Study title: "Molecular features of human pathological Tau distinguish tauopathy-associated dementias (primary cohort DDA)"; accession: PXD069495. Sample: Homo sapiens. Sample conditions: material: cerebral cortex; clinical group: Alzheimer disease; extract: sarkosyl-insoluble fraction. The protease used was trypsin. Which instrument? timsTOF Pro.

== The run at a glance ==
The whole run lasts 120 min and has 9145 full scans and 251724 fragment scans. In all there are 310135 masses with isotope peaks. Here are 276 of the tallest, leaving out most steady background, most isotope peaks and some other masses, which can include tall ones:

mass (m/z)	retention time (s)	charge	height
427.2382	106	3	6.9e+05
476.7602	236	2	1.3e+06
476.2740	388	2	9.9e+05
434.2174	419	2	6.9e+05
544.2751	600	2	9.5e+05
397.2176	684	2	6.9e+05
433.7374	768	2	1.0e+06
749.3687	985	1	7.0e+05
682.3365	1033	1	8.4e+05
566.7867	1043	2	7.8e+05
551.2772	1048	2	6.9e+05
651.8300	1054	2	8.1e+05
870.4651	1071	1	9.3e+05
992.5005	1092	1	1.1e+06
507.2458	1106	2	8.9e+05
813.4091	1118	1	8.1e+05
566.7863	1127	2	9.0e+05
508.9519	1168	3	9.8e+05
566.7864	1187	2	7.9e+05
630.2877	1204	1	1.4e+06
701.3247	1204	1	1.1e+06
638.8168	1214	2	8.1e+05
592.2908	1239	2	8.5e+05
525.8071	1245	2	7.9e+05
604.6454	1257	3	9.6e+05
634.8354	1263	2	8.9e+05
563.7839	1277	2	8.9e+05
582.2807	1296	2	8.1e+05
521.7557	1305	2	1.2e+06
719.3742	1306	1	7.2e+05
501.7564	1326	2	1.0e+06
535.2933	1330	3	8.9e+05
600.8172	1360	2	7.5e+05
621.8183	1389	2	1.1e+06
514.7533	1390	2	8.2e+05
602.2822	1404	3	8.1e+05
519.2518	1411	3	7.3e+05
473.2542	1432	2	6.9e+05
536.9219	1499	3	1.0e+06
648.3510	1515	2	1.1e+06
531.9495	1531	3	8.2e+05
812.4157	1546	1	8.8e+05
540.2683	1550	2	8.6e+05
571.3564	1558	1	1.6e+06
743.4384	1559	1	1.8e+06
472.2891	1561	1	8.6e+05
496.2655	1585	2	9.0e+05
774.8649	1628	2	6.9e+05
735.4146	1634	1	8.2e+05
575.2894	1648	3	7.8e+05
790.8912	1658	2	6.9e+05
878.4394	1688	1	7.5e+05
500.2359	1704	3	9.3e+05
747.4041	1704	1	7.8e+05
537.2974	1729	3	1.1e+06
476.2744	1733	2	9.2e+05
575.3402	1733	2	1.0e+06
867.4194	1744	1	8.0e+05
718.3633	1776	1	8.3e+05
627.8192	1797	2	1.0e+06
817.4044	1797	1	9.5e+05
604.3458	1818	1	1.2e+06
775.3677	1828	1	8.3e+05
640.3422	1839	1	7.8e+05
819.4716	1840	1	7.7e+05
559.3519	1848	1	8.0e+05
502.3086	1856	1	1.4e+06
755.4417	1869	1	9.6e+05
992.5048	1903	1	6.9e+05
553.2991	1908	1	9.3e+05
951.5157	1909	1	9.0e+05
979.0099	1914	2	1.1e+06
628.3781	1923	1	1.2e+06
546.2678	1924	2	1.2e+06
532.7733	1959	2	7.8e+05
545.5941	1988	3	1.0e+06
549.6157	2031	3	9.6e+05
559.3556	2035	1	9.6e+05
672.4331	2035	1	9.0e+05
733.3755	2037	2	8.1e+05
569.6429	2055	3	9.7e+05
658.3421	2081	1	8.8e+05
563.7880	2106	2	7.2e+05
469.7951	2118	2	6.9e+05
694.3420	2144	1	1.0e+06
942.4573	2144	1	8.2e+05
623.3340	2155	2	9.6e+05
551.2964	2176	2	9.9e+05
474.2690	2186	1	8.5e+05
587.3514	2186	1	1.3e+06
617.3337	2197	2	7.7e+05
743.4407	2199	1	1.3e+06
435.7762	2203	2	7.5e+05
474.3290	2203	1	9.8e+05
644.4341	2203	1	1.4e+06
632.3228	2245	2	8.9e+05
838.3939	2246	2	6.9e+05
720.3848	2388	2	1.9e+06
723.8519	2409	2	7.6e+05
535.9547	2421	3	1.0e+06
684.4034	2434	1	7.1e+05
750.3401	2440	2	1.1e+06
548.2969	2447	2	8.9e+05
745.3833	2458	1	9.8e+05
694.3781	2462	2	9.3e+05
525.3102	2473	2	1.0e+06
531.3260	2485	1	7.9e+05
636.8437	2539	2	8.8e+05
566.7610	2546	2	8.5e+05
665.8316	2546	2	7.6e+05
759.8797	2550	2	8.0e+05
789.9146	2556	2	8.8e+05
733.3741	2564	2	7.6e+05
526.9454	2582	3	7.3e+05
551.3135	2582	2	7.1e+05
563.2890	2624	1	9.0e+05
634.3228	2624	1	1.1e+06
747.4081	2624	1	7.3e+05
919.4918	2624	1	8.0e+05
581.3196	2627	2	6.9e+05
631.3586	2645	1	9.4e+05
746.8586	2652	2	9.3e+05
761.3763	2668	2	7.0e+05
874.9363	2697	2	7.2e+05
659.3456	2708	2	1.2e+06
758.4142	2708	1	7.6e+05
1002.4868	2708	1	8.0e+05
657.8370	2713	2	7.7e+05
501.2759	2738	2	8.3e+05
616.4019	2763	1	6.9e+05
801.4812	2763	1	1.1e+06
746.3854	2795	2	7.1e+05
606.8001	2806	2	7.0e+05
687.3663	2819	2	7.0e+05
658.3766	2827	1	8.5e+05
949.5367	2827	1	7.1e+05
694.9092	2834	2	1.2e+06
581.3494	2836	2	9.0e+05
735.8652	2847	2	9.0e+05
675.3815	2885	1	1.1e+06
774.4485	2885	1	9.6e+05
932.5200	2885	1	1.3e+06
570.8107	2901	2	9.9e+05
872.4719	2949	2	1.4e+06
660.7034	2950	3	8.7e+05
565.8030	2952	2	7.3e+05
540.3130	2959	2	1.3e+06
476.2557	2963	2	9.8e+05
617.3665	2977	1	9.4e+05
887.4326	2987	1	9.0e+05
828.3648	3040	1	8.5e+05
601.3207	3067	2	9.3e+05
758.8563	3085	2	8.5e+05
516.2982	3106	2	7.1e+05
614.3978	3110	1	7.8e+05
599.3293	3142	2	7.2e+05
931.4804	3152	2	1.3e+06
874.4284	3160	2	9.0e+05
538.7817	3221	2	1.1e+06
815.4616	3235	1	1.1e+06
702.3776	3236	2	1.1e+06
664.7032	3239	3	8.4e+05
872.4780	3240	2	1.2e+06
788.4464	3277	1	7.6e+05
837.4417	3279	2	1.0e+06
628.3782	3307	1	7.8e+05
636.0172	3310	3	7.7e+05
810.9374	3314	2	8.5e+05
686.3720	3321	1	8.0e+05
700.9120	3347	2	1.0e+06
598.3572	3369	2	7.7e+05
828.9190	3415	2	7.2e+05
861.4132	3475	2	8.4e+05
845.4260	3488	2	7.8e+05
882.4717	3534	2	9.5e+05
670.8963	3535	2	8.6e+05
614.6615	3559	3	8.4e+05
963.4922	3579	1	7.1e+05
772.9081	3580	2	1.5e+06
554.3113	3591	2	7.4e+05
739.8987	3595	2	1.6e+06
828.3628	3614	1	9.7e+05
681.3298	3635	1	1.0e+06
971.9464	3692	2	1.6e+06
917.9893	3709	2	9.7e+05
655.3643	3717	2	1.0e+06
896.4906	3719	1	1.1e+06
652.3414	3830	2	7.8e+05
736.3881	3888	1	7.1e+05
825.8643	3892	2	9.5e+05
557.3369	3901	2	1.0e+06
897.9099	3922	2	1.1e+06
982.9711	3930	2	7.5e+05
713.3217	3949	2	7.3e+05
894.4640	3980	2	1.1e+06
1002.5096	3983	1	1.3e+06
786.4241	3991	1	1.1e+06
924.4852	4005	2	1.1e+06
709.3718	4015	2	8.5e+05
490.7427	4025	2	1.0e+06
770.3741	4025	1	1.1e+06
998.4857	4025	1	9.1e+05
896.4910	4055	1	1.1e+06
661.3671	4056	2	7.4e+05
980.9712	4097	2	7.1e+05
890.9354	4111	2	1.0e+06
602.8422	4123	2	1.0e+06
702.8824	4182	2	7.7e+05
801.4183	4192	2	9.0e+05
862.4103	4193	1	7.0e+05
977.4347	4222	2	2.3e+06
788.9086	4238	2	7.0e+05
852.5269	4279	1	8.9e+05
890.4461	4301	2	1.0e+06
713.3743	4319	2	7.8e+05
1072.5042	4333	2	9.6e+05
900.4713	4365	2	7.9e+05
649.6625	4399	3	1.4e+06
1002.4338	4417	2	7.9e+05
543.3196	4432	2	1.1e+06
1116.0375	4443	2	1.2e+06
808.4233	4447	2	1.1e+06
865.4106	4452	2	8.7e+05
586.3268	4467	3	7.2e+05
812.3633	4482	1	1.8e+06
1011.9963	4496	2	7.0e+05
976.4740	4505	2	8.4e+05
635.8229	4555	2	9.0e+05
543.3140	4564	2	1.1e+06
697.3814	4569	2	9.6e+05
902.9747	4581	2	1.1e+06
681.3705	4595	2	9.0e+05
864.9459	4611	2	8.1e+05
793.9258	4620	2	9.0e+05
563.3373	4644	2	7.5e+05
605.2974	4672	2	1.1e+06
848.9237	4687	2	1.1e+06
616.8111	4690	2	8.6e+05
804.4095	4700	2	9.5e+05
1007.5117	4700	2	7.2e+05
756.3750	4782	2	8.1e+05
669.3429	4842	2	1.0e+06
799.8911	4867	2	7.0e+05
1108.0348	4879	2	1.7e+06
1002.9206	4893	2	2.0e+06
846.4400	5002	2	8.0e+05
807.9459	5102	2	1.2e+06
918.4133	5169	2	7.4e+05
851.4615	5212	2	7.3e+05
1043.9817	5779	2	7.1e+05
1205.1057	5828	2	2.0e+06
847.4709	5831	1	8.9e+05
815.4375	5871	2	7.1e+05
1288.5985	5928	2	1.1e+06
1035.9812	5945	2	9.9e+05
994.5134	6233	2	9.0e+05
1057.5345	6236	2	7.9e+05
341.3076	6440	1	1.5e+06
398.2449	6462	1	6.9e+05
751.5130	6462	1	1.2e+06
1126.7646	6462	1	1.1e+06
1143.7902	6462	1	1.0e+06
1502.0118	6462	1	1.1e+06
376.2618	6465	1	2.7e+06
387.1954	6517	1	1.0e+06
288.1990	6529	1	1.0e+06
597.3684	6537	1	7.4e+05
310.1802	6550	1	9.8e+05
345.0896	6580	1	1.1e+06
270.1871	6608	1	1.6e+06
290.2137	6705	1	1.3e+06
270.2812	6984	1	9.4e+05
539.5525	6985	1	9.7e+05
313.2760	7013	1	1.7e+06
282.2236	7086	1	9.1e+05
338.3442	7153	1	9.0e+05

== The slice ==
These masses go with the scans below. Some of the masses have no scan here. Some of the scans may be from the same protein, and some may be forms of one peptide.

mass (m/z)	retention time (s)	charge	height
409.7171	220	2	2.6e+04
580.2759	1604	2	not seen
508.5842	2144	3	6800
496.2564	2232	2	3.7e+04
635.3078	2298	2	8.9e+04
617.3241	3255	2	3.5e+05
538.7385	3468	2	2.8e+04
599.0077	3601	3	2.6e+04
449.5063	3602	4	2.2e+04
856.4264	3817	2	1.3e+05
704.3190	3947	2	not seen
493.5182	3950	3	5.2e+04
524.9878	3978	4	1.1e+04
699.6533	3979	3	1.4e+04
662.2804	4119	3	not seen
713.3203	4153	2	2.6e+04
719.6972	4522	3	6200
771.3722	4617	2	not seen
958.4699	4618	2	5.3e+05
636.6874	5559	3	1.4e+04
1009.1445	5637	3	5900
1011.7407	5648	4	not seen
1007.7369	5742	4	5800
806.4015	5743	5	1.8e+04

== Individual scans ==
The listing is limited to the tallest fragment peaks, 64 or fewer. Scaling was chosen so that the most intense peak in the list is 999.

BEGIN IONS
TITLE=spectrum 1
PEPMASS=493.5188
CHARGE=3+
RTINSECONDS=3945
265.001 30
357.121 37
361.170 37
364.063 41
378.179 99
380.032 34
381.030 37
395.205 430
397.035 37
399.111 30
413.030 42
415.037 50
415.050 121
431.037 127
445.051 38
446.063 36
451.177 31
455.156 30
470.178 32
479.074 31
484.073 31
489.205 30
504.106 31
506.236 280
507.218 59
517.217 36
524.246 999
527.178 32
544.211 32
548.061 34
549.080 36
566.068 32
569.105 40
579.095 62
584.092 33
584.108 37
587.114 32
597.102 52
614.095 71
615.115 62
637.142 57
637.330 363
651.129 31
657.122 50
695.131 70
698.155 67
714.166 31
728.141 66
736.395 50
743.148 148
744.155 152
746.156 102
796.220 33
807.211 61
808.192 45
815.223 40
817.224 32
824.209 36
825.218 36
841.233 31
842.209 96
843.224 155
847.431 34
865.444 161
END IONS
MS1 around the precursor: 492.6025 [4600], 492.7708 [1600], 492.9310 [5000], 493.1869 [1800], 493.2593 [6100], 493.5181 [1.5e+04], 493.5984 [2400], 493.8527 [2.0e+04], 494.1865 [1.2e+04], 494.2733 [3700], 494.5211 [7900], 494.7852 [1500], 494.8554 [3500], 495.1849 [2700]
Plausible peptides:
1) DDGSWEVIEGYR, carrying an iron(III) ion in place of three protons (+52.911 Da) at an undetermined site	low
Source protein: Glutamate dehydrogenase 1, mitochondrial (GLUD1, P00367) (or a close relative), if the peptide is right
Assigned peaks: 395.205 [y3], 524.246 [y4], 637.330 [y5], 736.395 [y6], 865.444 [y7], 614.095 [b5], 743.148 [b6], 842.209 [b7], 378.179 [y3-NH3], 506.236 [y4-H2O], 507.218 [y4-NH3], 847.431 [y7-H2O], 824.209 [b7-H2O], 825.218 [b7-H2O 13C]

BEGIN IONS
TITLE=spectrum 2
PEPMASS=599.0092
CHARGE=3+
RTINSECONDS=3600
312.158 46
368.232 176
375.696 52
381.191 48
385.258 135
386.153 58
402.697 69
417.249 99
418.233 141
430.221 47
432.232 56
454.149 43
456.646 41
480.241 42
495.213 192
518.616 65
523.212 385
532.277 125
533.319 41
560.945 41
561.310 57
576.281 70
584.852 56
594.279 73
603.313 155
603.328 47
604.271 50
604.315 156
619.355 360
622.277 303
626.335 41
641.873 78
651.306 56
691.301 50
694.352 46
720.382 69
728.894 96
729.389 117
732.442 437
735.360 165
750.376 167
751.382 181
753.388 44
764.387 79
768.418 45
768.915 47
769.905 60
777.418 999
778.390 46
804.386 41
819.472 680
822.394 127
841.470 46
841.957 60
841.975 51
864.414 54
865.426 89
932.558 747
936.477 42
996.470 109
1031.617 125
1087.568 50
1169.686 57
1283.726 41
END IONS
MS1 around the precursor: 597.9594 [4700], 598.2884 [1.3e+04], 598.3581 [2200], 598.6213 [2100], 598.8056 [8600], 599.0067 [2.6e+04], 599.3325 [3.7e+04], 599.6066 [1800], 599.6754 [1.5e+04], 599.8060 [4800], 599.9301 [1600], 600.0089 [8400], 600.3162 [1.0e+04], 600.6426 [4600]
Plausible peptides:
1) IKPC(+71.04)NHVLSLSFPIR	very high
Source protein: Glutamate dehydrogenase 1, mitochondrial (GLUD1, P00367) (or a close relative)
Assigned peaks: 385.258 [y3], 619.355 [y5], 732.442 [y6], 819.472 [y7], 932.558 [y8], 1031.617 [y9], 584.852 [y10^2], 641.873 [y11^2], 728.894 [y12^2], 777.418 [y13^2], 518.616 [y13^3], 841.470 [y14^2], 561.310 [y14^3], 764.387 [b6], 432.232 [b7^2], 368.232 [y3-NH3], 720.382 [y12-NH3^2], 768.418 [y13-H2O^2], 768.915 [y13-NH3^2], 523.212 [internal PC(+71.04)NH], 622.277 [internal PC(+71.04)NHV], 735.360 [internal PC(+71.04)NHVL], 841.975 [y14^2 13C]

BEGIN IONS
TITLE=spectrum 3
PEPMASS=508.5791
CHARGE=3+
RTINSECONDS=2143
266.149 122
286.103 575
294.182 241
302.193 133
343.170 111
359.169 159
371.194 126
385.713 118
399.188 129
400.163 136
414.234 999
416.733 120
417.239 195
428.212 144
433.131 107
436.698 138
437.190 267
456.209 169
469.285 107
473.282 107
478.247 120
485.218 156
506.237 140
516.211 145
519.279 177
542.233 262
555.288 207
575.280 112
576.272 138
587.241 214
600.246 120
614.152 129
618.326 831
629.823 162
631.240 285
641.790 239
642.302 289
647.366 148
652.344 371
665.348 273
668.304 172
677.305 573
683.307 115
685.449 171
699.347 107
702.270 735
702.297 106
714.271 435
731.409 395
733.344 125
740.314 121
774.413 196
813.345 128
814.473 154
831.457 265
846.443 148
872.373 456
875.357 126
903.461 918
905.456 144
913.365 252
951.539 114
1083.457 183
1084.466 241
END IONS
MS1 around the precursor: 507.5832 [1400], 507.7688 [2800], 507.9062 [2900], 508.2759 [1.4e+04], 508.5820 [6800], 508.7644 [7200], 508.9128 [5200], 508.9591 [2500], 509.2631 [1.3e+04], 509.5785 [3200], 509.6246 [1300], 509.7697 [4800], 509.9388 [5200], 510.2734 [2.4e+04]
Plausible peptides:
1) AVADREDDPNFFK	very high
Source protein: Glutamate dehydrogenase 1, mitochondrial (GLUD1, P00367)
Assigned peaks: 294.182 [y2], 555.288 [y4], 652.344 [y5], 641.790 [y10^2], 677.305 [y11^2], 872.373 [b8], 436.698 [b8^2], 485.218 [b9^2], 1083.457 [b10], 542.233 [b10^2], 575.280 [y9-H2O^2], 668.304 [y11-H2O^2], 740.314 [b7-NH3], 343.170 [internal ADR], 359.169 [internal PNF], 506.237 [internal PNFF], 1084.466 [b10 13C]

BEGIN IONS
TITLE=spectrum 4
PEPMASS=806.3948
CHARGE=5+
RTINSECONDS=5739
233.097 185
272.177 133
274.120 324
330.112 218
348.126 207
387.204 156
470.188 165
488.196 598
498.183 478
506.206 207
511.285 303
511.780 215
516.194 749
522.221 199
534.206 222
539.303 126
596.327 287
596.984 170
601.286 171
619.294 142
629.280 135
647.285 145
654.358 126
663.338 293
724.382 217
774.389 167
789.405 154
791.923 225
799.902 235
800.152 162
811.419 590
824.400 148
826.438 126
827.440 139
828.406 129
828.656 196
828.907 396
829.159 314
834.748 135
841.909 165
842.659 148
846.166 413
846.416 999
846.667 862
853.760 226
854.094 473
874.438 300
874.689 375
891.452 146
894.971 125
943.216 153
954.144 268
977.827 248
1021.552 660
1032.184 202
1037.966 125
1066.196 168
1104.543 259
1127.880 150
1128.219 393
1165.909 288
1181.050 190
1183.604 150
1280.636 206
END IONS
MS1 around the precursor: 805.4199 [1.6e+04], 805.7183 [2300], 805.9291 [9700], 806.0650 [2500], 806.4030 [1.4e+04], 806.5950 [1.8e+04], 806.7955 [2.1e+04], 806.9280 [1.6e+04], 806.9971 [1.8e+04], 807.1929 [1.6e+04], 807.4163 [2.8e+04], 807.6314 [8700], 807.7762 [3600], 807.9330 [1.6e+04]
Plausible peptides:
1) EMSWIADTYASTIGHYDINAHAC(+71.04)VTGKPISQGGIHGR	high
Source protein: Glutamate dehydrogenase 1, mitochondrial (GLUD1, P00367) (or a close relative)
Assigned peaks: 539.303 [y5], 596.327 [y6], 724.382 [y7], 811.419 [y8], 1021.552 [y10], 511.285 [y10^2], 654.358 [y13^2], 826.438 [y16^2], 894.971 [y17^2], 596.984 [y17^3], 834.748 [y23^3], 853.760 [y24^3], 891.452 [y25^3], 954.144 [y27^3], 977.827 [y28^3], 1032.184 [y29^3], 1127.880 [y32^3], 348.126 [b3], 534.206 [b4], 647.285 [b5], 330.112 [b3-H2O], 516.194 [b4-H2O], 629.280 [b5-H2O], 233.097 [a2], 506.206 [a4], 619.294 [a5], 387.204 [internal SWI], 854.094 [y24^3 13C], 1128.219 [y32^3 13C]

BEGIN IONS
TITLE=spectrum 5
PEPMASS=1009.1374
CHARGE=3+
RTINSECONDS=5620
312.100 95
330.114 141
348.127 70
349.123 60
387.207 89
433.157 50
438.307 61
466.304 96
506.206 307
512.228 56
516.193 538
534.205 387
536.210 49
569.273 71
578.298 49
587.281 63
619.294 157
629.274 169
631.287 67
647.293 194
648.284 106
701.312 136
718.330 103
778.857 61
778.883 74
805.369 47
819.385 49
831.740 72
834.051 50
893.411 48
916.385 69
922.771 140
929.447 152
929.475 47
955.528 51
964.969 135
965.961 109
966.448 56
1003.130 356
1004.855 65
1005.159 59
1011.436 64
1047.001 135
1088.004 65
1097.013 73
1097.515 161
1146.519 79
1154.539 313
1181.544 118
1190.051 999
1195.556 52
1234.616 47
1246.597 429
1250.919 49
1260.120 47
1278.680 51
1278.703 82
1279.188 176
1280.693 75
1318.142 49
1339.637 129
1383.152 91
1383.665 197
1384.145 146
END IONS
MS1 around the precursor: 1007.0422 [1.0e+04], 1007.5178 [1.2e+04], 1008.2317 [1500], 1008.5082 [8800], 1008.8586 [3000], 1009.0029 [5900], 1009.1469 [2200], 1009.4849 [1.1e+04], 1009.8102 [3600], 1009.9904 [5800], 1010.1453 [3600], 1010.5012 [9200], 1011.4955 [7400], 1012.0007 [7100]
Against scan 4, this peptide measures about 1002.55 Da lighter. Recurring here: scan 4's b3, b4 and b5.
Plausible peptides:
1) EMSWIADTYASTIGHYDINAHAC(+71.04)VTGK	high
Source protein: Glutamate dehydrogenase 1, mitochondrial (GLUD1, P00367) (or a close relative)
Assigned peaks: 578.298 [y5], 778.857 [y14^2], 929.447 [y17^2], 964.969 [y18^2], 1097.013 [y20^2], 1154.539 [y21^2], 1190.051 [y22^2], 1246.597 [y23^2], 1339.637 [y24^2], 1383.152 [y25^2], 348.127 [b3], 534.205 [b4], 647.293 [b5], 718.330 [b6], 1088.004 [y20-H2O^2], 1181.544 [y22-NH3^2], 330.114 [b3-H2O], 516.193 [b4-H2O], 629.274 [b5-H2O], 916.385 [b8-H2O], 506.206 [a4], 619.294 [a5], 1003.130 [precursor-H2O^3], 1097.515 [y20^2 13C], 1383.665 [y25^2 13C]

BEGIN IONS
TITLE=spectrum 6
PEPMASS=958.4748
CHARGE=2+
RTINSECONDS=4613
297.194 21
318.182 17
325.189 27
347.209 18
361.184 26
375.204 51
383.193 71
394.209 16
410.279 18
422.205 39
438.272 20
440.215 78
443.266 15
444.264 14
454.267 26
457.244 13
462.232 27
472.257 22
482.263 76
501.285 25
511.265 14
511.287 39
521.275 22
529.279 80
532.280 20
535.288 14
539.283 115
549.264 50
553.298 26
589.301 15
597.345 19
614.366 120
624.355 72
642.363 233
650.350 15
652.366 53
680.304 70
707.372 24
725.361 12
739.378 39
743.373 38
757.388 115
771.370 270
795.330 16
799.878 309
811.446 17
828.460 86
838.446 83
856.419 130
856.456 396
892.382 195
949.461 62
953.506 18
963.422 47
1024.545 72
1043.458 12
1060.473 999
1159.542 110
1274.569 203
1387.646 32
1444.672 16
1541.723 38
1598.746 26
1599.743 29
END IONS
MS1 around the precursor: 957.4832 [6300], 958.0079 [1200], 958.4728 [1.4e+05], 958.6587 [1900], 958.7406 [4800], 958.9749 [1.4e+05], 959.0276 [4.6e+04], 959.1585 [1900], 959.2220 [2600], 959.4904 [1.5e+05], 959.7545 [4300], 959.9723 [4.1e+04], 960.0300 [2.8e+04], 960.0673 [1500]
Plausible peptides:
1) GFIGPGIDVPAPDMSTGER	very high
Source protein: Glutamate dehydrogenase 1, mitochondrial (GLUD1, P00367)
Assigned peaks: 361.184 [y3], 462.232 [y4], 549.264 [y5], 680.304 [y6], 795.330 [y7], 892.382 [y8], 963.422 [y9], 1060.473 [y10], 1159.542 [y11], 1274.569 [y12], 1387.646 [y13], 1444.672 [y14], 1541.723 [y15], 771.370 [y15^2], 1598.746 [y16], 799.878 [y16^2], 856.419 [y17^2], 318.182 [b3], 375.204 [b4], 472.257 [b5], 529.279 [b6], 642.363 [b7], 757.388 [b8], 856.456 [b9], 953.506 [b10], 1024.545 [b11], 511.265 [b6-H2O], 624.355 [b7-H2O], 739.378 [b8-H2O], 838.446 [b9-H2O], 347.209 [a4], 444.264 [a5], 501.285 [a6], 614.366 [a7], 828.460 [a9], 949.461 [precursor-H2O^2], 325.189 [internal IGPG], 383.193 [internal PGID], 482.263 [internal PGIDV], 1599.743 [y16 13C]

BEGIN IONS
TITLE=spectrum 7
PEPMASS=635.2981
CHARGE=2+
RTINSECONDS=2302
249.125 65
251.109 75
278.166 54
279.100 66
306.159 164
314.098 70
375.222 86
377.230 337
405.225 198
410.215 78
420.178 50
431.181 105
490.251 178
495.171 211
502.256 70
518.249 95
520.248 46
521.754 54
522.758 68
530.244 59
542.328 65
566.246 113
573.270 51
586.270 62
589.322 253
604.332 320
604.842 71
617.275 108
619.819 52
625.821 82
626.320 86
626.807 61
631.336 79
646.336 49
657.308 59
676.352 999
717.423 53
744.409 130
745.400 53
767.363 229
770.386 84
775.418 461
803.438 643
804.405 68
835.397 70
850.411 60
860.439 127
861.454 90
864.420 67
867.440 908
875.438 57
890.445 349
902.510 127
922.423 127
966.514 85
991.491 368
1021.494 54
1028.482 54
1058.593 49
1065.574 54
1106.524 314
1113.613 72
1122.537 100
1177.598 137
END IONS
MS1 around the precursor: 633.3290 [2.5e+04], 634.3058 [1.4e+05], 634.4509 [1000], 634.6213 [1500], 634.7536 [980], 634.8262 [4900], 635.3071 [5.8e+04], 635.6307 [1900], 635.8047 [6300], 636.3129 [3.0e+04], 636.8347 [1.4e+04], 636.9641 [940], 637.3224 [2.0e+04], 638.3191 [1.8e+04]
Plausible peptides:
1) YS(+27.99)TDVSVDEVK	moderate
2) (+27.99)-YSTDVSVDEVK	very low
These differ only in where the modification sits.
Source protein: Glutamate dehydrogenase 1, mitochondrial (GLUD1, P00367) (or a close relative)
Assigned peaks, assuming the first: 375.222 [y3], 490.251 [y4], 589.322 [y5], 676.352 [y6], 775.418 [y7], 890.445 [y8], 991.491 [y9], 1106.524 [y10], 279.100 [b2], 495.171 [b4]

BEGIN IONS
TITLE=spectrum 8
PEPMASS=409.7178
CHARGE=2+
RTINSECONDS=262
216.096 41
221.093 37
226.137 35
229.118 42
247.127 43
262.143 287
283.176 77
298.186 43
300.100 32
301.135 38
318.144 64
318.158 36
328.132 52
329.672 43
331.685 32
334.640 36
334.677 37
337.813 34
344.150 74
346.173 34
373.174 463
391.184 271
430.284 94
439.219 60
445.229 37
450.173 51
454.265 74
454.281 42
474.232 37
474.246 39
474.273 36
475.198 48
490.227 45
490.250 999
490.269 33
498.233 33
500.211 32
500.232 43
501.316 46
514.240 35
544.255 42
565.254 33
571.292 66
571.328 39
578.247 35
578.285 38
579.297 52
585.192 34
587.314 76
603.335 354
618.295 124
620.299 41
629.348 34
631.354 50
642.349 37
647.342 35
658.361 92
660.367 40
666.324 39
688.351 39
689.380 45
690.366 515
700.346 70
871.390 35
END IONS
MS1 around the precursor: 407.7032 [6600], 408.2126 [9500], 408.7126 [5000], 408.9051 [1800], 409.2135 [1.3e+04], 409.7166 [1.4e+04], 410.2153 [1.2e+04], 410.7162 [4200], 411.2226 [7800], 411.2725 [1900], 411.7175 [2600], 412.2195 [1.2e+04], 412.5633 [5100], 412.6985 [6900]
Plausible peptides:
1) GASIVEDK	moderate
Source protein: Glutamate dehydrogenase 1, mitochondrial (GLUD1, P00367) (or a close relative), if the peptide is right
Assigned peaks: 262.143 [y2], 391.184 [y3], 490.250 [y4], 603.335 [y5], 690.366 [y6], 216.096 [b3], 373.174 [y3-H2O], 229.118 [internal VE]

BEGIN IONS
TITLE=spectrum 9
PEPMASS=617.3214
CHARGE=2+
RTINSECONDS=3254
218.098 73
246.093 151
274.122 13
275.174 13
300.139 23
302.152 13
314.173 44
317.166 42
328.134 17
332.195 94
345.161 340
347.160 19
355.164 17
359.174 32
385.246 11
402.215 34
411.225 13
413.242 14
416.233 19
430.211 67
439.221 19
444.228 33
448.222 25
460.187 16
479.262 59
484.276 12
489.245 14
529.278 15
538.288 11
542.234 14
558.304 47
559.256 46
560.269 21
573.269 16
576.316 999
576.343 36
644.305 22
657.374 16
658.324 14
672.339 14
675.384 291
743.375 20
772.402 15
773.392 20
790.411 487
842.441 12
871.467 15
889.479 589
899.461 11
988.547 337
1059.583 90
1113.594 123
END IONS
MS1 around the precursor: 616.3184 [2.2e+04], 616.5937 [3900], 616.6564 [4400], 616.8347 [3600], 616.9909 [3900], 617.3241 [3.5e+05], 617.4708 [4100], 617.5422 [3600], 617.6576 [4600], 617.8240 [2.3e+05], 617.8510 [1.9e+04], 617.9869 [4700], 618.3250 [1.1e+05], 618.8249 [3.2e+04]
Plausible peptides:
1) C(+71.04)AVVDVPFGGAK	very high
Source protein: Glutamate dehydrogenase 1, mitochondrial (GLUD1, P00367) (or a close relative)
Assigned peaks: 275.174 [y3], 332.195 [y4], 479.262 [y5], 576.316 [y6], 675.384 [y7], 790.411 [y8], 889.479 [y9], 988.547 [y10], 1059.583 [y11], 246.093 [b2], 345.161 [b3], 444.228 [b4], 559.256 [b5], 658.324 [b6], 772.402 [y8-H2O], 773.392 [y8-NH3], 871.467 [y9-H2O], 218.098 [a2], 317.166 [a3], 416.233 [a4], 302.152 [internal PFG], 314.173 [internal VVD], 359.174 [internal PFGG], 411.225 [internal VDVP], 413.242 [internal VVDV], 430.211 [internal PFGGA]

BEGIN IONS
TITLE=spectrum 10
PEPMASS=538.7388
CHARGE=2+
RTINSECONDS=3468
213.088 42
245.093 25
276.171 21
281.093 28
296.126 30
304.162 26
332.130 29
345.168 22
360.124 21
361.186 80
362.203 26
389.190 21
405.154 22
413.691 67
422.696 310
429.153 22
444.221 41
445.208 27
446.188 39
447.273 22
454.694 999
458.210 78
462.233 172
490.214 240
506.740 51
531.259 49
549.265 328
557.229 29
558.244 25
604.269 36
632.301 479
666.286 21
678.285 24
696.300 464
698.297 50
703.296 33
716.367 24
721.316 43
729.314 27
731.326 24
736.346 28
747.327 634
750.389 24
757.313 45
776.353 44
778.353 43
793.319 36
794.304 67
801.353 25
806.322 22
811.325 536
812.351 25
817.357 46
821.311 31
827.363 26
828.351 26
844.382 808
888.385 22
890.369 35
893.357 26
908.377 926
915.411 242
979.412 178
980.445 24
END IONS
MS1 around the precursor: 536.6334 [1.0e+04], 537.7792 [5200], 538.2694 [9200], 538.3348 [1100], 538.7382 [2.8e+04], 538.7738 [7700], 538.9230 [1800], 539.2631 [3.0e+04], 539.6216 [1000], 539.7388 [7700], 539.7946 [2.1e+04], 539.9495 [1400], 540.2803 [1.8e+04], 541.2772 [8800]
Against scan 6, the neutral mass is about 839.47 Da lighter. Shared peaks include that scan's y3, y4 and y5.
Plausible peptides:
1) PAPDM(+15.99)STGER	very high
Source protein: Glutamate dehydrogenase 1, mitochondrial (GLUD1, P00367)
Assigned peaks: 304.162 [y2], 361.186 [y3], 462.233 [y4], 549.265 [y5], 696.300 [y6], 811.325 [y7], 908.377 [y8], 454.694 [y8^2], 979.412 [y9], 490.214 [y9^2], 444.221 [y4-H2O], 445.208 [y4-NH3], 531.259 [y5-H2O], 632.301 [y6-CH4SO], 678.285 [y6-H2O], 747.327 [y7-CH4SO], 793.319 [y7-H2O], 794.304 [y7-NH3], 844.382 [y8-CH4SO], 890.369 [y8-H2O], 422.696 [y8-CH4SO^2], 506.740 [precursor-CH4SO^2], 213.088 [internal PD], 360.124 [internal PDM(+15.99)]

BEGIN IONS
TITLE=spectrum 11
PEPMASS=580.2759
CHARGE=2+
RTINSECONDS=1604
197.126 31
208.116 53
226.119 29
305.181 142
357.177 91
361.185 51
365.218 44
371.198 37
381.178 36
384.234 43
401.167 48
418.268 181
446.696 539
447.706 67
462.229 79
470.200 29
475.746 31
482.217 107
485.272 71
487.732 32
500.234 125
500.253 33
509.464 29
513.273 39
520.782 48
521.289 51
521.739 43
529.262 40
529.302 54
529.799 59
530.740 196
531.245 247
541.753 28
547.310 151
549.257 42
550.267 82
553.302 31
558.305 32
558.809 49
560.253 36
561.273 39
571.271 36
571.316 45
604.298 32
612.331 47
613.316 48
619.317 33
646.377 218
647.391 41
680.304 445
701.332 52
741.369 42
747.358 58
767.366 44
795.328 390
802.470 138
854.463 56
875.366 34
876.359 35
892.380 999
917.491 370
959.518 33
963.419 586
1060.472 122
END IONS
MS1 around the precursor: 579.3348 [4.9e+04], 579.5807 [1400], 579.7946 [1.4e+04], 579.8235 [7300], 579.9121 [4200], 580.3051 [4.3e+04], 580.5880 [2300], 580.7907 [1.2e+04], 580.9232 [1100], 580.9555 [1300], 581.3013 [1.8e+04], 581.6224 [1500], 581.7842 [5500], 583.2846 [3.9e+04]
Against scan 6, this peptide measures about 756.40 Da lighter. Shared peaks include scan 6's y3, y4, y5, y6, y7, y8, y9 and y10.
Plausible peptides:
1) VPAPDMSTGER	very high
Source protein: Glutamate dehydrogenase 1, mitochondrial (GLUD1, P00367)
Assigned peaks: 361.185 [y3], 462.229 [y4], 549.257 [y5], 680.304 [y6], 795.328 [y7], 892.380 [y8], 446.696 [y8^2], 963.419 [y9], 482.217 [y9^2], 1060.472 [y10], 530.740 [y10^2], 197.126 [b2], 365.218 [b4], 531.245 [y5-H2O], 875.366 [y8-NH3], 521.739 [y10-H2O^2], 571.271 [precursor-H2O^2], 381.178 [internal PAPD]

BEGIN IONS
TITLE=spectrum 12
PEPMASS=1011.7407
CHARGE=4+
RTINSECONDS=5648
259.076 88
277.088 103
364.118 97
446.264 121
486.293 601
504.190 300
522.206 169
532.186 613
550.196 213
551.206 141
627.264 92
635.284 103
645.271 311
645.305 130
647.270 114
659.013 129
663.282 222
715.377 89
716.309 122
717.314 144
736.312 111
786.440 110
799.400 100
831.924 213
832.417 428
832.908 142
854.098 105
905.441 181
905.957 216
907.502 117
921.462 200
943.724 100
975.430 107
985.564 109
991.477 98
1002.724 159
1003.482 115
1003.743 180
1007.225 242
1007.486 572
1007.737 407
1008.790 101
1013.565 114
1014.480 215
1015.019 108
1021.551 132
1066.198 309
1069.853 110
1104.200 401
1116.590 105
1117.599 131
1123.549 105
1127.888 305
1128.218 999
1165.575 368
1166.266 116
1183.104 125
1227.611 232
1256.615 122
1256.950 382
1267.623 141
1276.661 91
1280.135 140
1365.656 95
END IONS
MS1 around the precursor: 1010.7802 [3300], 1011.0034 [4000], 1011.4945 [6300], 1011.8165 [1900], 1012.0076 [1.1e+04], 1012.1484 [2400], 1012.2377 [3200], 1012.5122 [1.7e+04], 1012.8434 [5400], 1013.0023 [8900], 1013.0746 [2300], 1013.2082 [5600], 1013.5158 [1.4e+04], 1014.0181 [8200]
Compared with scan 4, the neutral mass is about 16.00 Da heavier. Recurring here: scan 4's y10 and y32^3. Moved by the same mass: scan 4's b3 to 364.118, b4 to 550.196, b5 to 663.282.
Plausible peptides:
1) EM(+15.99)SWIADTYASTIGHYDINAHAC(+71.04)VTGKPISQGGIHGR	low
Source protein: Glutamate dehydrogenase 1, mitochondrial (GLUD1, P00367) (or a close relative), if the peptide is right
Assigned peaks: 1021.551 [y10], 1183.104 [y22^2], 1280.135 [y24^2], 1104.200 [y31^3], 1127.888 [y32^3], 1165.575 [y33^3], 1227.611 [y34^3], 1256.615 [y35^3], 277.088 [b2], 364.118 [b3], 550.196 [b4], 663.282 [b5], 259.076 [b2-H2O], 532.186 [b4-H2O], 645.271 [b5-H2O], 716.309 [b6-H2O], 522.206 [a4], 635.284 [a5], 1007.225 [precursor-H2O^4], 1007.486 [precursor-NH3^4], 1007.737 [precursor-NH3^4 13C], 1128.218 [y32^3 13C], 1256.950 [y35^3 13C]

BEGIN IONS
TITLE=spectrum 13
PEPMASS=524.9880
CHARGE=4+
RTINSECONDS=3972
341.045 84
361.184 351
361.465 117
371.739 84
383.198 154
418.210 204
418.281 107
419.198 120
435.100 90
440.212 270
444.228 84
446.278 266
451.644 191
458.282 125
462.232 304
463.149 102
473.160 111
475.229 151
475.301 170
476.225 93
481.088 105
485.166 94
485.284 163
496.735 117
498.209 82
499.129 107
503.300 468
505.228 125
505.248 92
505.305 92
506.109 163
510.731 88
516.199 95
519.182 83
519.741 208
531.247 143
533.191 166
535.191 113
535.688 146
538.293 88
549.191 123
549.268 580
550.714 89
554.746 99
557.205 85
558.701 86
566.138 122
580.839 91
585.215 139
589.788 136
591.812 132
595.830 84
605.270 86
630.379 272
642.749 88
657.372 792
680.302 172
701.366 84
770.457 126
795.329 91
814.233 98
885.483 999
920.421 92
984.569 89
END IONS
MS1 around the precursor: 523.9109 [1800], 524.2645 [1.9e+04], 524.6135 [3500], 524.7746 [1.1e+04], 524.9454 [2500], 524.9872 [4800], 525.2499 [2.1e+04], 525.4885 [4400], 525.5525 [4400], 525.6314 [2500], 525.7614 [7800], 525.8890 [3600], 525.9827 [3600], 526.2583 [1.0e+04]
Compared with scan 6, this peptide measures about 180.99 Da heavier. Shared peaks include scan 6's y3, y4, y5 and y6.
Plausible peptides:
1) KGFIGPGIDVPAPDMSTGER plus an iron(III) ion in place of three protons (+52.911 Da), site not determined	high
Source protein: Glutamate dehydrogenase 1, mitochondrial (GLUD1, P00367)
Assigned peaks: 361.184 [y3], 462.232 [y4], 549.268 [y5], 680.302 [y6], 473.160 [y8^2], 557.205 [y10^2], 446.278 [b4], 503.300 [b5], 657.372 [b7], 770.457 [b8], 885.483 [b9], 984.569 [b10], 444.228 [y4-H2O], 531.247 [y5-H2O], 485.284 [b5-H2O], 418.281 [a4], 475.301 [a5]

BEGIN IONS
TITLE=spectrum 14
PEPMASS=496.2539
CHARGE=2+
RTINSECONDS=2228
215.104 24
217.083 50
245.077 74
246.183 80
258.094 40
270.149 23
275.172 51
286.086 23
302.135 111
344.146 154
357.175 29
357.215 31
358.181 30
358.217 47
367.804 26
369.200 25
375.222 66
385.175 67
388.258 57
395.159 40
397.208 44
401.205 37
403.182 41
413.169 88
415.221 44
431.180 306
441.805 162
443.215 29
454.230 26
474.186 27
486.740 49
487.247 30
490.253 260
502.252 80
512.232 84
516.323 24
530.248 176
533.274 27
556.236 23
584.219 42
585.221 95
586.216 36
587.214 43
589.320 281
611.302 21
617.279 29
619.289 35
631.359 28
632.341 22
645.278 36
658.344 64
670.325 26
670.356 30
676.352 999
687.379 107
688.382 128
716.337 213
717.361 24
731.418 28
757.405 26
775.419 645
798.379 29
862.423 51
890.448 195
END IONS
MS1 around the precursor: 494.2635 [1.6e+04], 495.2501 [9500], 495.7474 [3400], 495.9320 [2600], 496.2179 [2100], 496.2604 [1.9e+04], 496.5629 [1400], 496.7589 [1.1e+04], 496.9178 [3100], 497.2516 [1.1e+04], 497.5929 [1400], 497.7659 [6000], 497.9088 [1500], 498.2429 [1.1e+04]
Plausible peptides:
1) TDVSVDEVK	very high
Source protein: Glutamate dehydrogenase 1, mitochondrial (GLUD1, P00367) (or a close relative)
Assigned peaks: 246.183 [y2], 375.222 [y3], 490.253 [y4], 589.320 [y5], 676.352 [y6], 775.419 [y7], 890.448 [y8], 217.083 [b2], 403.182 [b4], 502.252 [b5], 617.279 [b6], 357.215 [y3-H2O], 658.344 [y6-H2O], 757.405 [y7-H2O], 385.175 [b4-H2O], 487.247 [precursor-H2O^2], 215.104 [internal DV], 245.077 [internal DE], 302.135 [internal DVS], 344.146 [internal VDE], 401.205 [internal DVSV], 431.180 [internal SVDE], 443.215 [internal VDEV]

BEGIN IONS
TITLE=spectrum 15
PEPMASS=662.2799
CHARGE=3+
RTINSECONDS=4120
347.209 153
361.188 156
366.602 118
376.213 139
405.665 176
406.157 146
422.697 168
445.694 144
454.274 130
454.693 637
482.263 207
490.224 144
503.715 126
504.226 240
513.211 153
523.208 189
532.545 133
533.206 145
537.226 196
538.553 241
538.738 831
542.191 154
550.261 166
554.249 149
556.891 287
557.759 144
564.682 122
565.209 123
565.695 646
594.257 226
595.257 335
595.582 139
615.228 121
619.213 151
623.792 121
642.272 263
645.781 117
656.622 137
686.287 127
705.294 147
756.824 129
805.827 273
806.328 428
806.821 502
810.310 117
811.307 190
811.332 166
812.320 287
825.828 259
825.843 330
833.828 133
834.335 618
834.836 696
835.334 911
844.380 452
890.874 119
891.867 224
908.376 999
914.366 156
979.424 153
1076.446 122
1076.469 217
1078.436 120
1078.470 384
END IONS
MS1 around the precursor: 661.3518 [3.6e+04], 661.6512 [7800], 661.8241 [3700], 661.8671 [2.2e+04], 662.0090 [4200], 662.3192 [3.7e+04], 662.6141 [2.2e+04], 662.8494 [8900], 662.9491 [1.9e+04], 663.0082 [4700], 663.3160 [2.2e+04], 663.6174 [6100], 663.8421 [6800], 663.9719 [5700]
Compared with scan 6, this peptide measures about 68.88 Da heavier. Shared peaks include scan 6's y3. Moved by the same mass, divided by the ion's charge: that scan's y15^2 to 805.827, y16^2 to 834.335, y17^2 to 890.874.
Plausible peptides:
1) GFIGPGIDVPAPDM(+15.99)STGER + an iron(III) ion in place of three protons (+52.911 Da) (site open)	high
Source protein: Glutamate dehydrogenase 1, mitochondrial (GLUD1, P00367)
Assigned peaks: 361.188 [y3], 811.332 [y7], 908.376 [y8], 454.693 [y8^2], 979.424 [y9], 1076.469 [y10], 538.738 [y10^2], 805.827 [y15^2], 834.335 [y16^2], 890.874 [y17^2], 594.257 [y17^3], 810.310 [b8], 844.380 [y8-CH4SO], 422.697 [y8-CH4SO^2], 445.694 [y8-H2O^2], 825.828 [y16-NH3^2], 806.328 [y15^2 13C], 834.836 [y16^2 13C], 835.334 [y16^2 13C2]

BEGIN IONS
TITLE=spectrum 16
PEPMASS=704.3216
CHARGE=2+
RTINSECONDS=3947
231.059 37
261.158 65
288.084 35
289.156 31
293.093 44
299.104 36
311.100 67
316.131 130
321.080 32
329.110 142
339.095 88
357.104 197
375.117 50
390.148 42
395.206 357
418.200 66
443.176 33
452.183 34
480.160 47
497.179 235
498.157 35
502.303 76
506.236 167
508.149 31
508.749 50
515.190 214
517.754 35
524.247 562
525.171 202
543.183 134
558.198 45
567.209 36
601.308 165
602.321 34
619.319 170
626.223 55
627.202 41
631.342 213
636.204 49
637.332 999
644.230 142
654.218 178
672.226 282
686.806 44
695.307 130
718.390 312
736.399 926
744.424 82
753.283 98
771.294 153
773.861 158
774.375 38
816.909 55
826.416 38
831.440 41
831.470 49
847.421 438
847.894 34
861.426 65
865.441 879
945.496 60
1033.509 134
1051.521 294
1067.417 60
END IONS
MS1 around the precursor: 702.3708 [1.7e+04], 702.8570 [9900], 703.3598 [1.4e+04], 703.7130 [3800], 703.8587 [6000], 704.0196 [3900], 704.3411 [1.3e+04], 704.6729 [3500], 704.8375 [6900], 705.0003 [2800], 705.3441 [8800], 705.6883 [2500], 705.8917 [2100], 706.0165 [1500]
Plausible peptides:
1) DDGS(-18.01)WEVIEGYR	moderate
Source protein: Glutamate dehydrogenase 1, mitochondrial (GLUD1, P00367) (or a close relative), if the peptide is right
Assigned peaks: 395.206 [y3], 524.247 [y4], 637.332 [y5], 736.399 [y6], 865.441 [y7], 1051.521 [y8], 231.059 [b2], 288.084 [b3], 357.104 [b4], 543.183 [b5], 672.226 [b6], 771.294 [b7], 506.236 [y4-H2O], 619.319 [y5-H2O], 718.390 [y6-H2O], 1033.509 [y8-H2O], 517.754 [y8-NH3^2], 339.095 [b4-H2O], 525.171 [b5-H2O], 654.218 [b6-H2O], 753.283 [b7-H2O], 329.110 [a4], 515.190 [a5], 644.230 [a6], 695.307 [precursor-H2O^2], 316.131 [internal WE]

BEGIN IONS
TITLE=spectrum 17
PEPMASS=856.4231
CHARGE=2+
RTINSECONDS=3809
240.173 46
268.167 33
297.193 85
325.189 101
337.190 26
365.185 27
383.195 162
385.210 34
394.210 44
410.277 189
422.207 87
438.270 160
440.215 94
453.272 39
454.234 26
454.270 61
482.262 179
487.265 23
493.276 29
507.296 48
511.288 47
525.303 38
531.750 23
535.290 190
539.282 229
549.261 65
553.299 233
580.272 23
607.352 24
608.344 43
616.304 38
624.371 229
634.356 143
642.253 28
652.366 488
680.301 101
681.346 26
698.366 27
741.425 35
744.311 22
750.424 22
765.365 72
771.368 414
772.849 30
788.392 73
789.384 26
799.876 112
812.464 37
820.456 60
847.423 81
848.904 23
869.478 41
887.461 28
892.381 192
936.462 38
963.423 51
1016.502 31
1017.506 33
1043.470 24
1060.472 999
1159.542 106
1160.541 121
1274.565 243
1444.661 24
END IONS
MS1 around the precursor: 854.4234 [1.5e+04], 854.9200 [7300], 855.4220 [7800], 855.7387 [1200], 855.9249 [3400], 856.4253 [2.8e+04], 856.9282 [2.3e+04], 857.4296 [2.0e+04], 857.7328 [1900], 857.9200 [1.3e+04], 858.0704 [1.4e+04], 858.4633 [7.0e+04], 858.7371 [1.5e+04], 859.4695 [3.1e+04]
Against scan 6, the neutral mass is about 204.10 Da lighter. The peaks in common include scan 6's y8, y9, y10, y11, y12, y14, y15^2 and y16^2. Moved by the same mass: scan 6's b7 to 438.270 (b5 here), b9 to 652.366 (b7 here), b11 to 820.456 (b9 here).
Plausible peptides:
1) IGPGIDVPAPDMSTGER	very high
Source protein: Glutamate dehydrogenase 1, mitochondrial (GLUD1, P00367)
Assigned peaks: 549.261 [y5], 680.301 [y6], 892.381 [y8], 963.423 [y9], 1060.472 [y10], 1159.542 [y11], 580.272 [y11^2], 1274.565 [y12], 1444.661 [y14], 771.368 [y15^2], 799.876 [y16^2], 268.167 [b3], 325.189 [b4], 438.270 [b5], 553.299 [b6], 652.366 [b7], 820.456 [b9], 535.290 [b6-H2O], 634.356 [b7-H2O], 240.173 [a3], 297.193 [a4], 410.277 [a5], 525.303 [a6], 624.371 [a7], 383.195 [internal PGID], 385.210 [internal GIDV], 482.262 [internal PGIDV], 1160.541 [y11 13C]

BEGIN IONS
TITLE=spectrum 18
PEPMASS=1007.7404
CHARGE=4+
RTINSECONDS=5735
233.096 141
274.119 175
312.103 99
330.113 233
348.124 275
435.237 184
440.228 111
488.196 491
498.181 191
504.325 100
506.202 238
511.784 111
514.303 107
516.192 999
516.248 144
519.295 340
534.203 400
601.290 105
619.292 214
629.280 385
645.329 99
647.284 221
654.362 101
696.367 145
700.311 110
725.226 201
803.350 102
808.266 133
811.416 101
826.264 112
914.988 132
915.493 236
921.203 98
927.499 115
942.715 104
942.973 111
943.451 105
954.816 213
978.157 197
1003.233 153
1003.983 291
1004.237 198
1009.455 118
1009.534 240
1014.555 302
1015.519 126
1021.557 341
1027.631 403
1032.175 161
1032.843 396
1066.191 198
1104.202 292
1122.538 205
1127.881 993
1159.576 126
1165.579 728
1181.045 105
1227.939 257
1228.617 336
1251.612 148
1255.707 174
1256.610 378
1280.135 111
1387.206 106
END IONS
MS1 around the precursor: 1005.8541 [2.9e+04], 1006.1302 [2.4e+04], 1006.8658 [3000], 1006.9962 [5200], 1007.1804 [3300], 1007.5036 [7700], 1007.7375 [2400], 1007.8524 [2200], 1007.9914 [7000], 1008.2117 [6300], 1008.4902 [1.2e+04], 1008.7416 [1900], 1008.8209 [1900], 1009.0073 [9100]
The same neutral mass as scan 4, in a different charge state and at about the same time. Recurring here: scan 4's b3, b4, b5, y8, y10, y13^2, y29^3 and y32^3.
Plausible peptides:
1) EMSWIADTYASTIGHYDINAHAC(+71.04)VTGKPISQGGIHGR	high
Source protein: Glutamate dehydrogenase 1, mitochondrial (GLUD1, P00367) (or a close relative)
Assigned peaks: 811.416 [y8], 1021.557 [y10], 654.362 [y13^2], 696.367 [y20^3], 1251.612 [y23^2], 1280.135 [y24^2], 1387.206 [y26^2], 1032.175 [y29^3], 1104.202 [y31^3], 1127.881 [y32^3], 1165.579 [y33^3], 1256.610 [y35^3], 942.715 [y35^4], 348.124 [b3], 534.203 [b4], 647.284 [b5], 330.113 [b3-H2O], 516.192 [b4-H2O], 629.280 [b5-H2O], 700.311 [b6-H2O], 233.096 [a2], 619.292 [a5], 1003.233 [precursor-H2O^4], 274.119 [internal SW], 942.973 [y35^4 13C]

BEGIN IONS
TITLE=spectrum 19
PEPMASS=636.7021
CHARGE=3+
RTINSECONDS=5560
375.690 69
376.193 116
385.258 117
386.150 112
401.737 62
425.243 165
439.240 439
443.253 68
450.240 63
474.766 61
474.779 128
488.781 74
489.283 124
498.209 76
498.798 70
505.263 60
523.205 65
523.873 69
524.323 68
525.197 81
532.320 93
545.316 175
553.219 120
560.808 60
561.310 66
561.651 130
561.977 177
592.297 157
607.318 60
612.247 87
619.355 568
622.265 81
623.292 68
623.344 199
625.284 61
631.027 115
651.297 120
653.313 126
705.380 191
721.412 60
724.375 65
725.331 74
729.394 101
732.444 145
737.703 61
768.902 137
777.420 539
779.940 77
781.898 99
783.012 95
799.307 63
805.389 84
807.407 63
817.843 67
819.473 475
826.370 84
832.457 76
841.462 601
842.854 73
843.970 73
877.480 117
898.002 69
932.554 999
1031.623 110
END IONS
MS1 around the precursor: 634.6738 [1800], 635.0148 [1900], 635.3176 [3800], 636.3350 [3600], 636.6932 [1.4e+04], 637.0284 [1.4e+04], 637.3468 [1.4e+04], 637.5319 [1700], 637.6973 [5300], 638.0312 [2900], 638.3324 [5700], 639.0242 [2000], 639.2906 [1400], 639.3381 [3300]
Compared with scan 2, the neutral mass is about 113.08 Da heavier. The peaks in common include that scan's y5, y6, y7, y8, y9, y13^2, y14^2 and y14^3. Moved by the same mass, divided by the ion's charge: scan 2's b6 to 877.480 (b7 here), b7^2 to 488.781 (b8^2 here).
Plausible peptides:
1) IIKPC(+71.04)NHVLSLSFPIR	very high
Source protein: Glutamate dehydrogenase 1, mitochondrial (GLUD1, P00367) (or a close relative)
Assigned peaks: 385.258 [y3], 532.320 [y4], 619.355 [y5], 732.444 [y6], 819.473 [y7], 932.554 [y8], 1031.623 [y9], 777.420 [y13^2], 841.462 [y14^2], 561.310 [y14^3], 898.002 [y15^2], 877.480 [b7], 439.240 [b7^2], 488.781 [b8^2], 545.316 [b9^2], 768.902 [y13-NH3^2], 832.457 [y14-H2O^2], 631.027 [precursor-NH3^3], 386.150 [internal PC(+71.04)N], 523.205 [internal PC(+71.04)NH]

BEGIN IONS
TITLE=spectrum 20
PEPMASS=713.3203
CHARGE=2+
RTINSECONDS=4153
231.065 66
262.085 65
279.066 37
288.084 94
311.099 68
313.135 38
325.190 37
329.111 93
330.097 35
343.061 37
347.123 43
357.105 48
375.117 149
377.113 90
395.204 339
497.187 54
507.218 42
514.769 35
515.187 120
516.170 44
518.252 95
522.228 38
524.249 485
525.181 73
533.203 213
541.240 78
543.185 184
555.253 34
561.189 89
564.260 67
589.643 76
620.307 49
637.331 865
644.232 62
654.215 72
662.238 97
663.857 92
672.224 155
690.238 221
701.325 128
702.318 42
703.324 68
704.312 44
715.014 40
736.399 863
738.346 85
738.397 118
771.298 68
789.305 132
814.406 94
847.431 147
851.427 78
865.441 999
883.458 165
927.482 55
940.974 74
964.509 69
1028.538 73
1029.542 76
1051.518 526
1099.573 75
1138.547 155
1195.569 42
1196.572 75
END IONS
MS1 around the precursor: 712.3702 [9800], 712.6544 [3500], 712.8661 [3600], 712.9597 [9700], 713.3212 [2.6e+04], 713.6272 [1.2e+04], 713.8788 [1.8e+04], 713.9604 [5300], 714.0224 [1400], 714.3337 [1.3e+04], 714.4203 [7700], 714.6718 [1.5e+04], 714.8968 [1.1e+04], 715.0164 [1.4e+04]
Plausible peptides:
1) DDGSWEVIEGYR	very high
Source protein: Glutamate dehydrogenase 1, mitochondrial (GLUD1, P00367) (or a close relative)
Assigned peaks: 395.204 [y3], 524.249 [y4], 637.331 [y5], 736.399 [y6], 865.441 [y7], 1051.518 [y8], 1138.547 [y9], 1195.569 [y10], 231.065 [b2], 288.084 [b3], 375.117 [b4], 561.189 [b5], 690.238 [b6], 789.305 [b7], 507.218 [y4-NH3], 620.307 [y5-NH3], 847.431 [y7-H2O], 357.105 [b4-H2O], 543.185 [b5-H2O], 672.224 [b6-H2O], 771.298 [b7-H2O], 347.123 [a4], 533.203 [a5], 662.238 [a6], 704.312 [precursor-H2O^2]

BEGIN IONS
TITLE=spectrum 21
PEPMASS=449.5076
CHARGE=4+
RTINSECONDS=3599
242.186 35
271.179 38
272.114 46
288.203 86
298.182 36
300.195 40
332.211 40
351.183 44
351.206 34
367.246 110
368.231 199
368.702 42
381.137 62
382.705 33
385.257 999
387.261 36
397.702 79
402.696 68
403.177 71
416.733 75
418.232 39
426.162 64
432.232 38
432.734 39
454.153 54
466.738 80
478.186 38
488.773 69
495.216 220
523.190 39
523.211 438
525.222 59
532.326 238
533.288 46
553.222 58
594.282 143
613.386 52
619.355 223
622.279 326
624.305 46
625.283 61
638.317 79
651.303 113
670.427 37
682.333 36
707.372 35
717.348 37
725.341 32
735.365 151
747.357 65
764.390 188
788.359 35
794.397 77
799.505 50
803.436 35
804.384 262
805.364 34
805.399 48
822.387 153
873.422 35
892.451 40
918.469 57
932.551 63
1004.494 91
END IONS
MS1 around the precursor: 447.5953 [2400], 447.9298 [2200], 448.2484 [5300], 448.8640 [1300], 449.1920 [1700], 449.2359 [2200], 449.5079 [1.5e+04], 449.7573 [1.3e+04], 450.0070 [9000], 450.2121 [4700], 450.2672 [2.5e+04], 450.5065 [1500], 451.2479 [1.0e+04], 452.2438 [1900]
The same neutral mass as scan 2, at another charge and at about the same time. The peaks in common include scan 2's b6, b7^2, y3, y5 and y8.
Plausible peptides:
1) IKPC(+71.04)NHVLSLSFPIR	very high
Source protein: Glutamate dehydrogenase 1, mitochondrial (GLUD1, P00367) (or a close relative)
Assigned peaks: 288.203 [y2], 385.257 [y3], 532.326 [y4], 619.355 [y5], 932.551 [y8], 242.186 [b2], 764.390 [b6], 432.232 [b7^2], 488.773 [b8^2], 271.179 [y2-NH3], 367.246 [y3-H2O], 368.231 [y3-NH3], 747.357 [b6-NH3], 523.211 [internal PC(+71.04)NH], 525.222 [internal C(+71.04)NHV], 622.279 [internal PC(+71.04)NHV], 735.365 [internal PC(+71.04)NHVL], 432.734 [b7^2 13C]

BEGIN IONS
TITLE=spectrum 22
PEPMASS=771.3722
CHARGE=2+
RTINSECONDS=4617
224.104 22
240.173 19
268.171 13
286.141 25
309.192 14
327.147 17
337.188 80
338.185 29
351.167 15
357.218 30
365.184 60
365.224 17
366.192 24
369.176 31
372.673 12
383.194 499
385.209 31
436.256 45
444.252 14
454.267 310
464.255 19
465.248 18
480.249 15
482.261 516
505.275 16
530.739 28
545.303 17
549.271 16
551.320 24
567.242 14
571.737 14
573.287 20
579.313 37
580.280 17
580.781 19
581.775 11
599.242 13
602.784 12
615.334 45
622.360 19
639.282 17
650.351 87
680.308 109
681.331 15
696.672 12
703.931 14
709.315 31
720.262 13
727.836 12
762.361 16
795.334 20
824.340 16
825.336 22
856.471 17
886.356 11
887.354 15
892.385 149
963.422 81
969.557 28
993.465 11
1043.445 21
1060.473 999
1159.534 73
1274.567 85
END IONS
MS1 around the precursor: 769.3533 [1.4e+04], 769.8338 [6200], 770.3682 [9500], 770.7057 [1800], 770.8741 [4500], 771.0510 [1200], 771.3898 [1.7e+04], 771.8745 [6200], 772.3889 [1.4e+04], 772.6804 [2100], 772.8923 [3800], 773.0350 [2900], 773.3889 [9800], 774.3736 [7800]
Against scan 17, this peptide measures about 170.10 Da lighter. The peaks in common include that scan's y5, y6, y8, y9, y10, y11, y11^2 and y12. Shifted by that mass: that scan's b5 to 268.171 (b3 here), b6 to 383.194 (b4 here), b7 to 482.261 (b5 here), b9 to 650.351 (b7 here).
Plausible peptides:
1) PGIDVPAPDMSTGER	very high
Source protein: Glutamate dehydrogenase 1, mitochondrial (GLUD1, P00367)
Assigned peaks: 549.271 [y5], 680.308 [y6], 795.334 [y7], 892.385 [y8], 963.422 [y9], 1060.473 [y10], 530.739 [y10^2], 1159.534 [y11], 580.280 [y11^2], 1274.567 [y12], 268.171 [b3], 383.194 [b4], 482.261 [b5], 579.313 [b6], 650.351 [b7], 993.465 [b10], 1043.445 [y10-NH3], 365.184 [b4-H2O], 464.255 [b5-H2O], 240.173 [a3], 454.267 [a5], 551.320 [a6], 622.360 [a7], 762.361 [precursor-H2O^2], 286.141 [internal GID], 385.209 [internal GIDV], 580.781 [y11^2 13C]

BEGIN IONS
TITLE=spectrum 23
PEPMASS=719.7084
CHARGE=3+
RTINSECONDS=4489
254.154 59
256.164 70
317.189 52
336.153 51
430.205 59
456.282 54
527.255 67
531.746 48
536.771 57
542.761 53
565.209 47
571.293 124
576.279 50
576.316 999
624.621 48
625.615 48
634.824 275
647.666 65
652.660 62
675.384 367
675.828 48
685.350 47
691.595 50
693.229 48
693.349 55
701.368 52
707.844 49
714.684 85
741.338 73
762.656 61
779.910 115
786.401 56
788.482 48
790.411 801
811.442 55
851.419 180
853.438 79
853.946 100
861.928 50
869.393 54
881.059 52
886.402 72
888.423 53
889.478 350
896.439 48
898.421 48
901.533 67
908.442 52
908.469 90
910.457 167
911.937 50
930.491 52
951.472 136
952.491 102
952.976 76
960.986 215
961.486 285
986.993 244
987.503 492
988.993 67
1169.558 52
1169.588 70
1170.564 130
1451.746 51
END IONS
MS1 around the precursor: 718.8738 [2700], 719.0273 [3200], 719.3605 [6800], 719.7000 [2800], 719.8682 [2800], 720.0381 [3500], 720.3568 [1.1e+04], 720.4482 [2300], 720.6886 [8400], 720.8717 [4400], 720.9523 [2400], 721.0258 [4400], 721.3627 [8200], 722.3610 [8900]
Against scan 9, this peptide measures about 923.48 Da heavier. Shared peaks include scan 9's y6, y7, y8 and y9. Moved by the same mass: that scan's b2 to 1169.558 (b11 here).
Plausible peptides:
1) ALASLM(+15.99)TYKCAVVDVPFGGAK	high
Source protein: Glutamate dehydrogenase 1, mitochondrial (GLUD1, P00367) (or a close relative)
Assigned peaks: 576.316 [y6], 675.384 [y7], 790.411 [y8], 889.478 [y9], 851.419 [y16^2], 951.472 [y18^2], 986.993 [y19^2], 256.164 [b3], 456.282 [b5], 1169.558 [b11], 634.824 [b12^2], 576.279 [b11-H2O^2], 961.486 [b19-H2O^2], 430.205 [internal PFGGA], 987.503 [y19^2 13C]

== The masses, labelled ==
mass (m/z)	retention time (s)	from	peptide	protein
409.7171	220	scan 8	GASIVEDK (uncertain)	GLUD1 (or a close relative), if the peptide is right
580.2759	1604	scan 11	VPAPDMSTGER	GLUD1
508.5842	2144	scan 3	AVADREDDPNFFK	GLUD1
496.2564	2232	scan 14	TDVSVDEVK	GLUD1 (or a close relative)
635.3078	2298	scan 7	YS(+27.99)TDVSVDEVK (site uncertain)	GLUD1 (or a close relative)
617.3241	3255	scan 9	C(+71.04)AVVDVPFGGAK	GLUD1 (or a close relative)
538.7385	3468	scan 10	PAPDM(+15.99)STGER	GLUD1
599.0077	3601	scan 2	IKPC(+71.04)NHVLSLSFPIR	GLUD1 (or a close relative)
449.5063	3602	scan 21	IKPC(+71.04)NHVLSLSFPIR	GLUD1 (or a close relative)
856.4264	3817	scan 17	IGPGIDVPAPDMSTGER	GLUD1
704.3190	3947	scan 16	DDGS(-18.01)WEVIEGYR (uncertain)	GLUD1 (or a close relative), if the peptide is right
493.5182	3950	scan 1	DDGSWEVIEGYR with an iron(III) ion in place of three protons (+52.911 Da) (unlocalised) (only a guess)	GLUD1 (or a close relative), if the peptide is right
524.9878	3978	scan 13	KGFIGPGIDVPAPDMSTGER, carrying an iron(III) ion in place of three protons (+52.911 Da) at an undetermined site	GLUD1
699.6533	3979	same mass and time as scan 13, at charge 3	KGFIGPGIDVPAPDMSTGER, carrying an iron(III) ion in place of three protons (+52.911 Da) at an undetermined site	GLUD1
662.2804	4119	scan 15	GFIGPGIDVPAPDM(+15.99)STGER, carrying an iron(III) ion in place of three protons (+52.911 Da) at an undetermined site	GLUD1
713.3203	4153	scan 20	DDGSWEVIEGYR	GLUD1 (or a close relative)
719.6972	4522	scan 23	ALASLM(+15.99)TYKCAVVDVPFGGAK	GLUD1 (or a close relative)
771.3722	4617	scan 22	PGIDVPAPDMSTGER	GLUD1
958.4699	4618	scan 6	GFIGPGIDVPAPDMSTGER	GLUD1
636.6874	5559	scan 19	IIKPC(+71.04)NHVLSLSFPIR	GLUD1 (or a close relative)
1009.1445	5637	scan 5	EMSWIADTYASTIGHYDINAHAC(+71.04)VTGK	GLUD1 (or a close relative)
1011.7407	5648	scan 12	EM(+15.99)SWIADTYASTIGHYDINAHAC(+71.04)VTGKPISQGGIHGR (uncertain)	GLUD1 (or a close relative), if the peptide is right
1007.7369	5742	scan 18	EMSWIADTYASTIGHYDINAHAC(+71.04)VTGKPISQGGIHGR	GLUD1 (or a close relative)
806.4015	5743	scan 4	EMSWIADTYASTIGHYDINAHAC(+71.04)VTGKPISQGGIHGR	GLUD1 (or a close relative)

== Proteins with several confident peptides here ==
- Scans 2, 3, 4, 5, 6, 7, 9, 10, 11, 13, 14, 15, 17, 18, 19, 20, 21, 22 and 23: 16 peptides of Glutamate dehydrogenase 1, mitochondrial (GLUD1, P00367). These scans cover residues 56-68, 108-123, 125-136, 152-183 and 212-268 of its 558 residues. 9 of the peptides could also come from a close relative. Scans 1, 8, 12 and 16 may belong here too.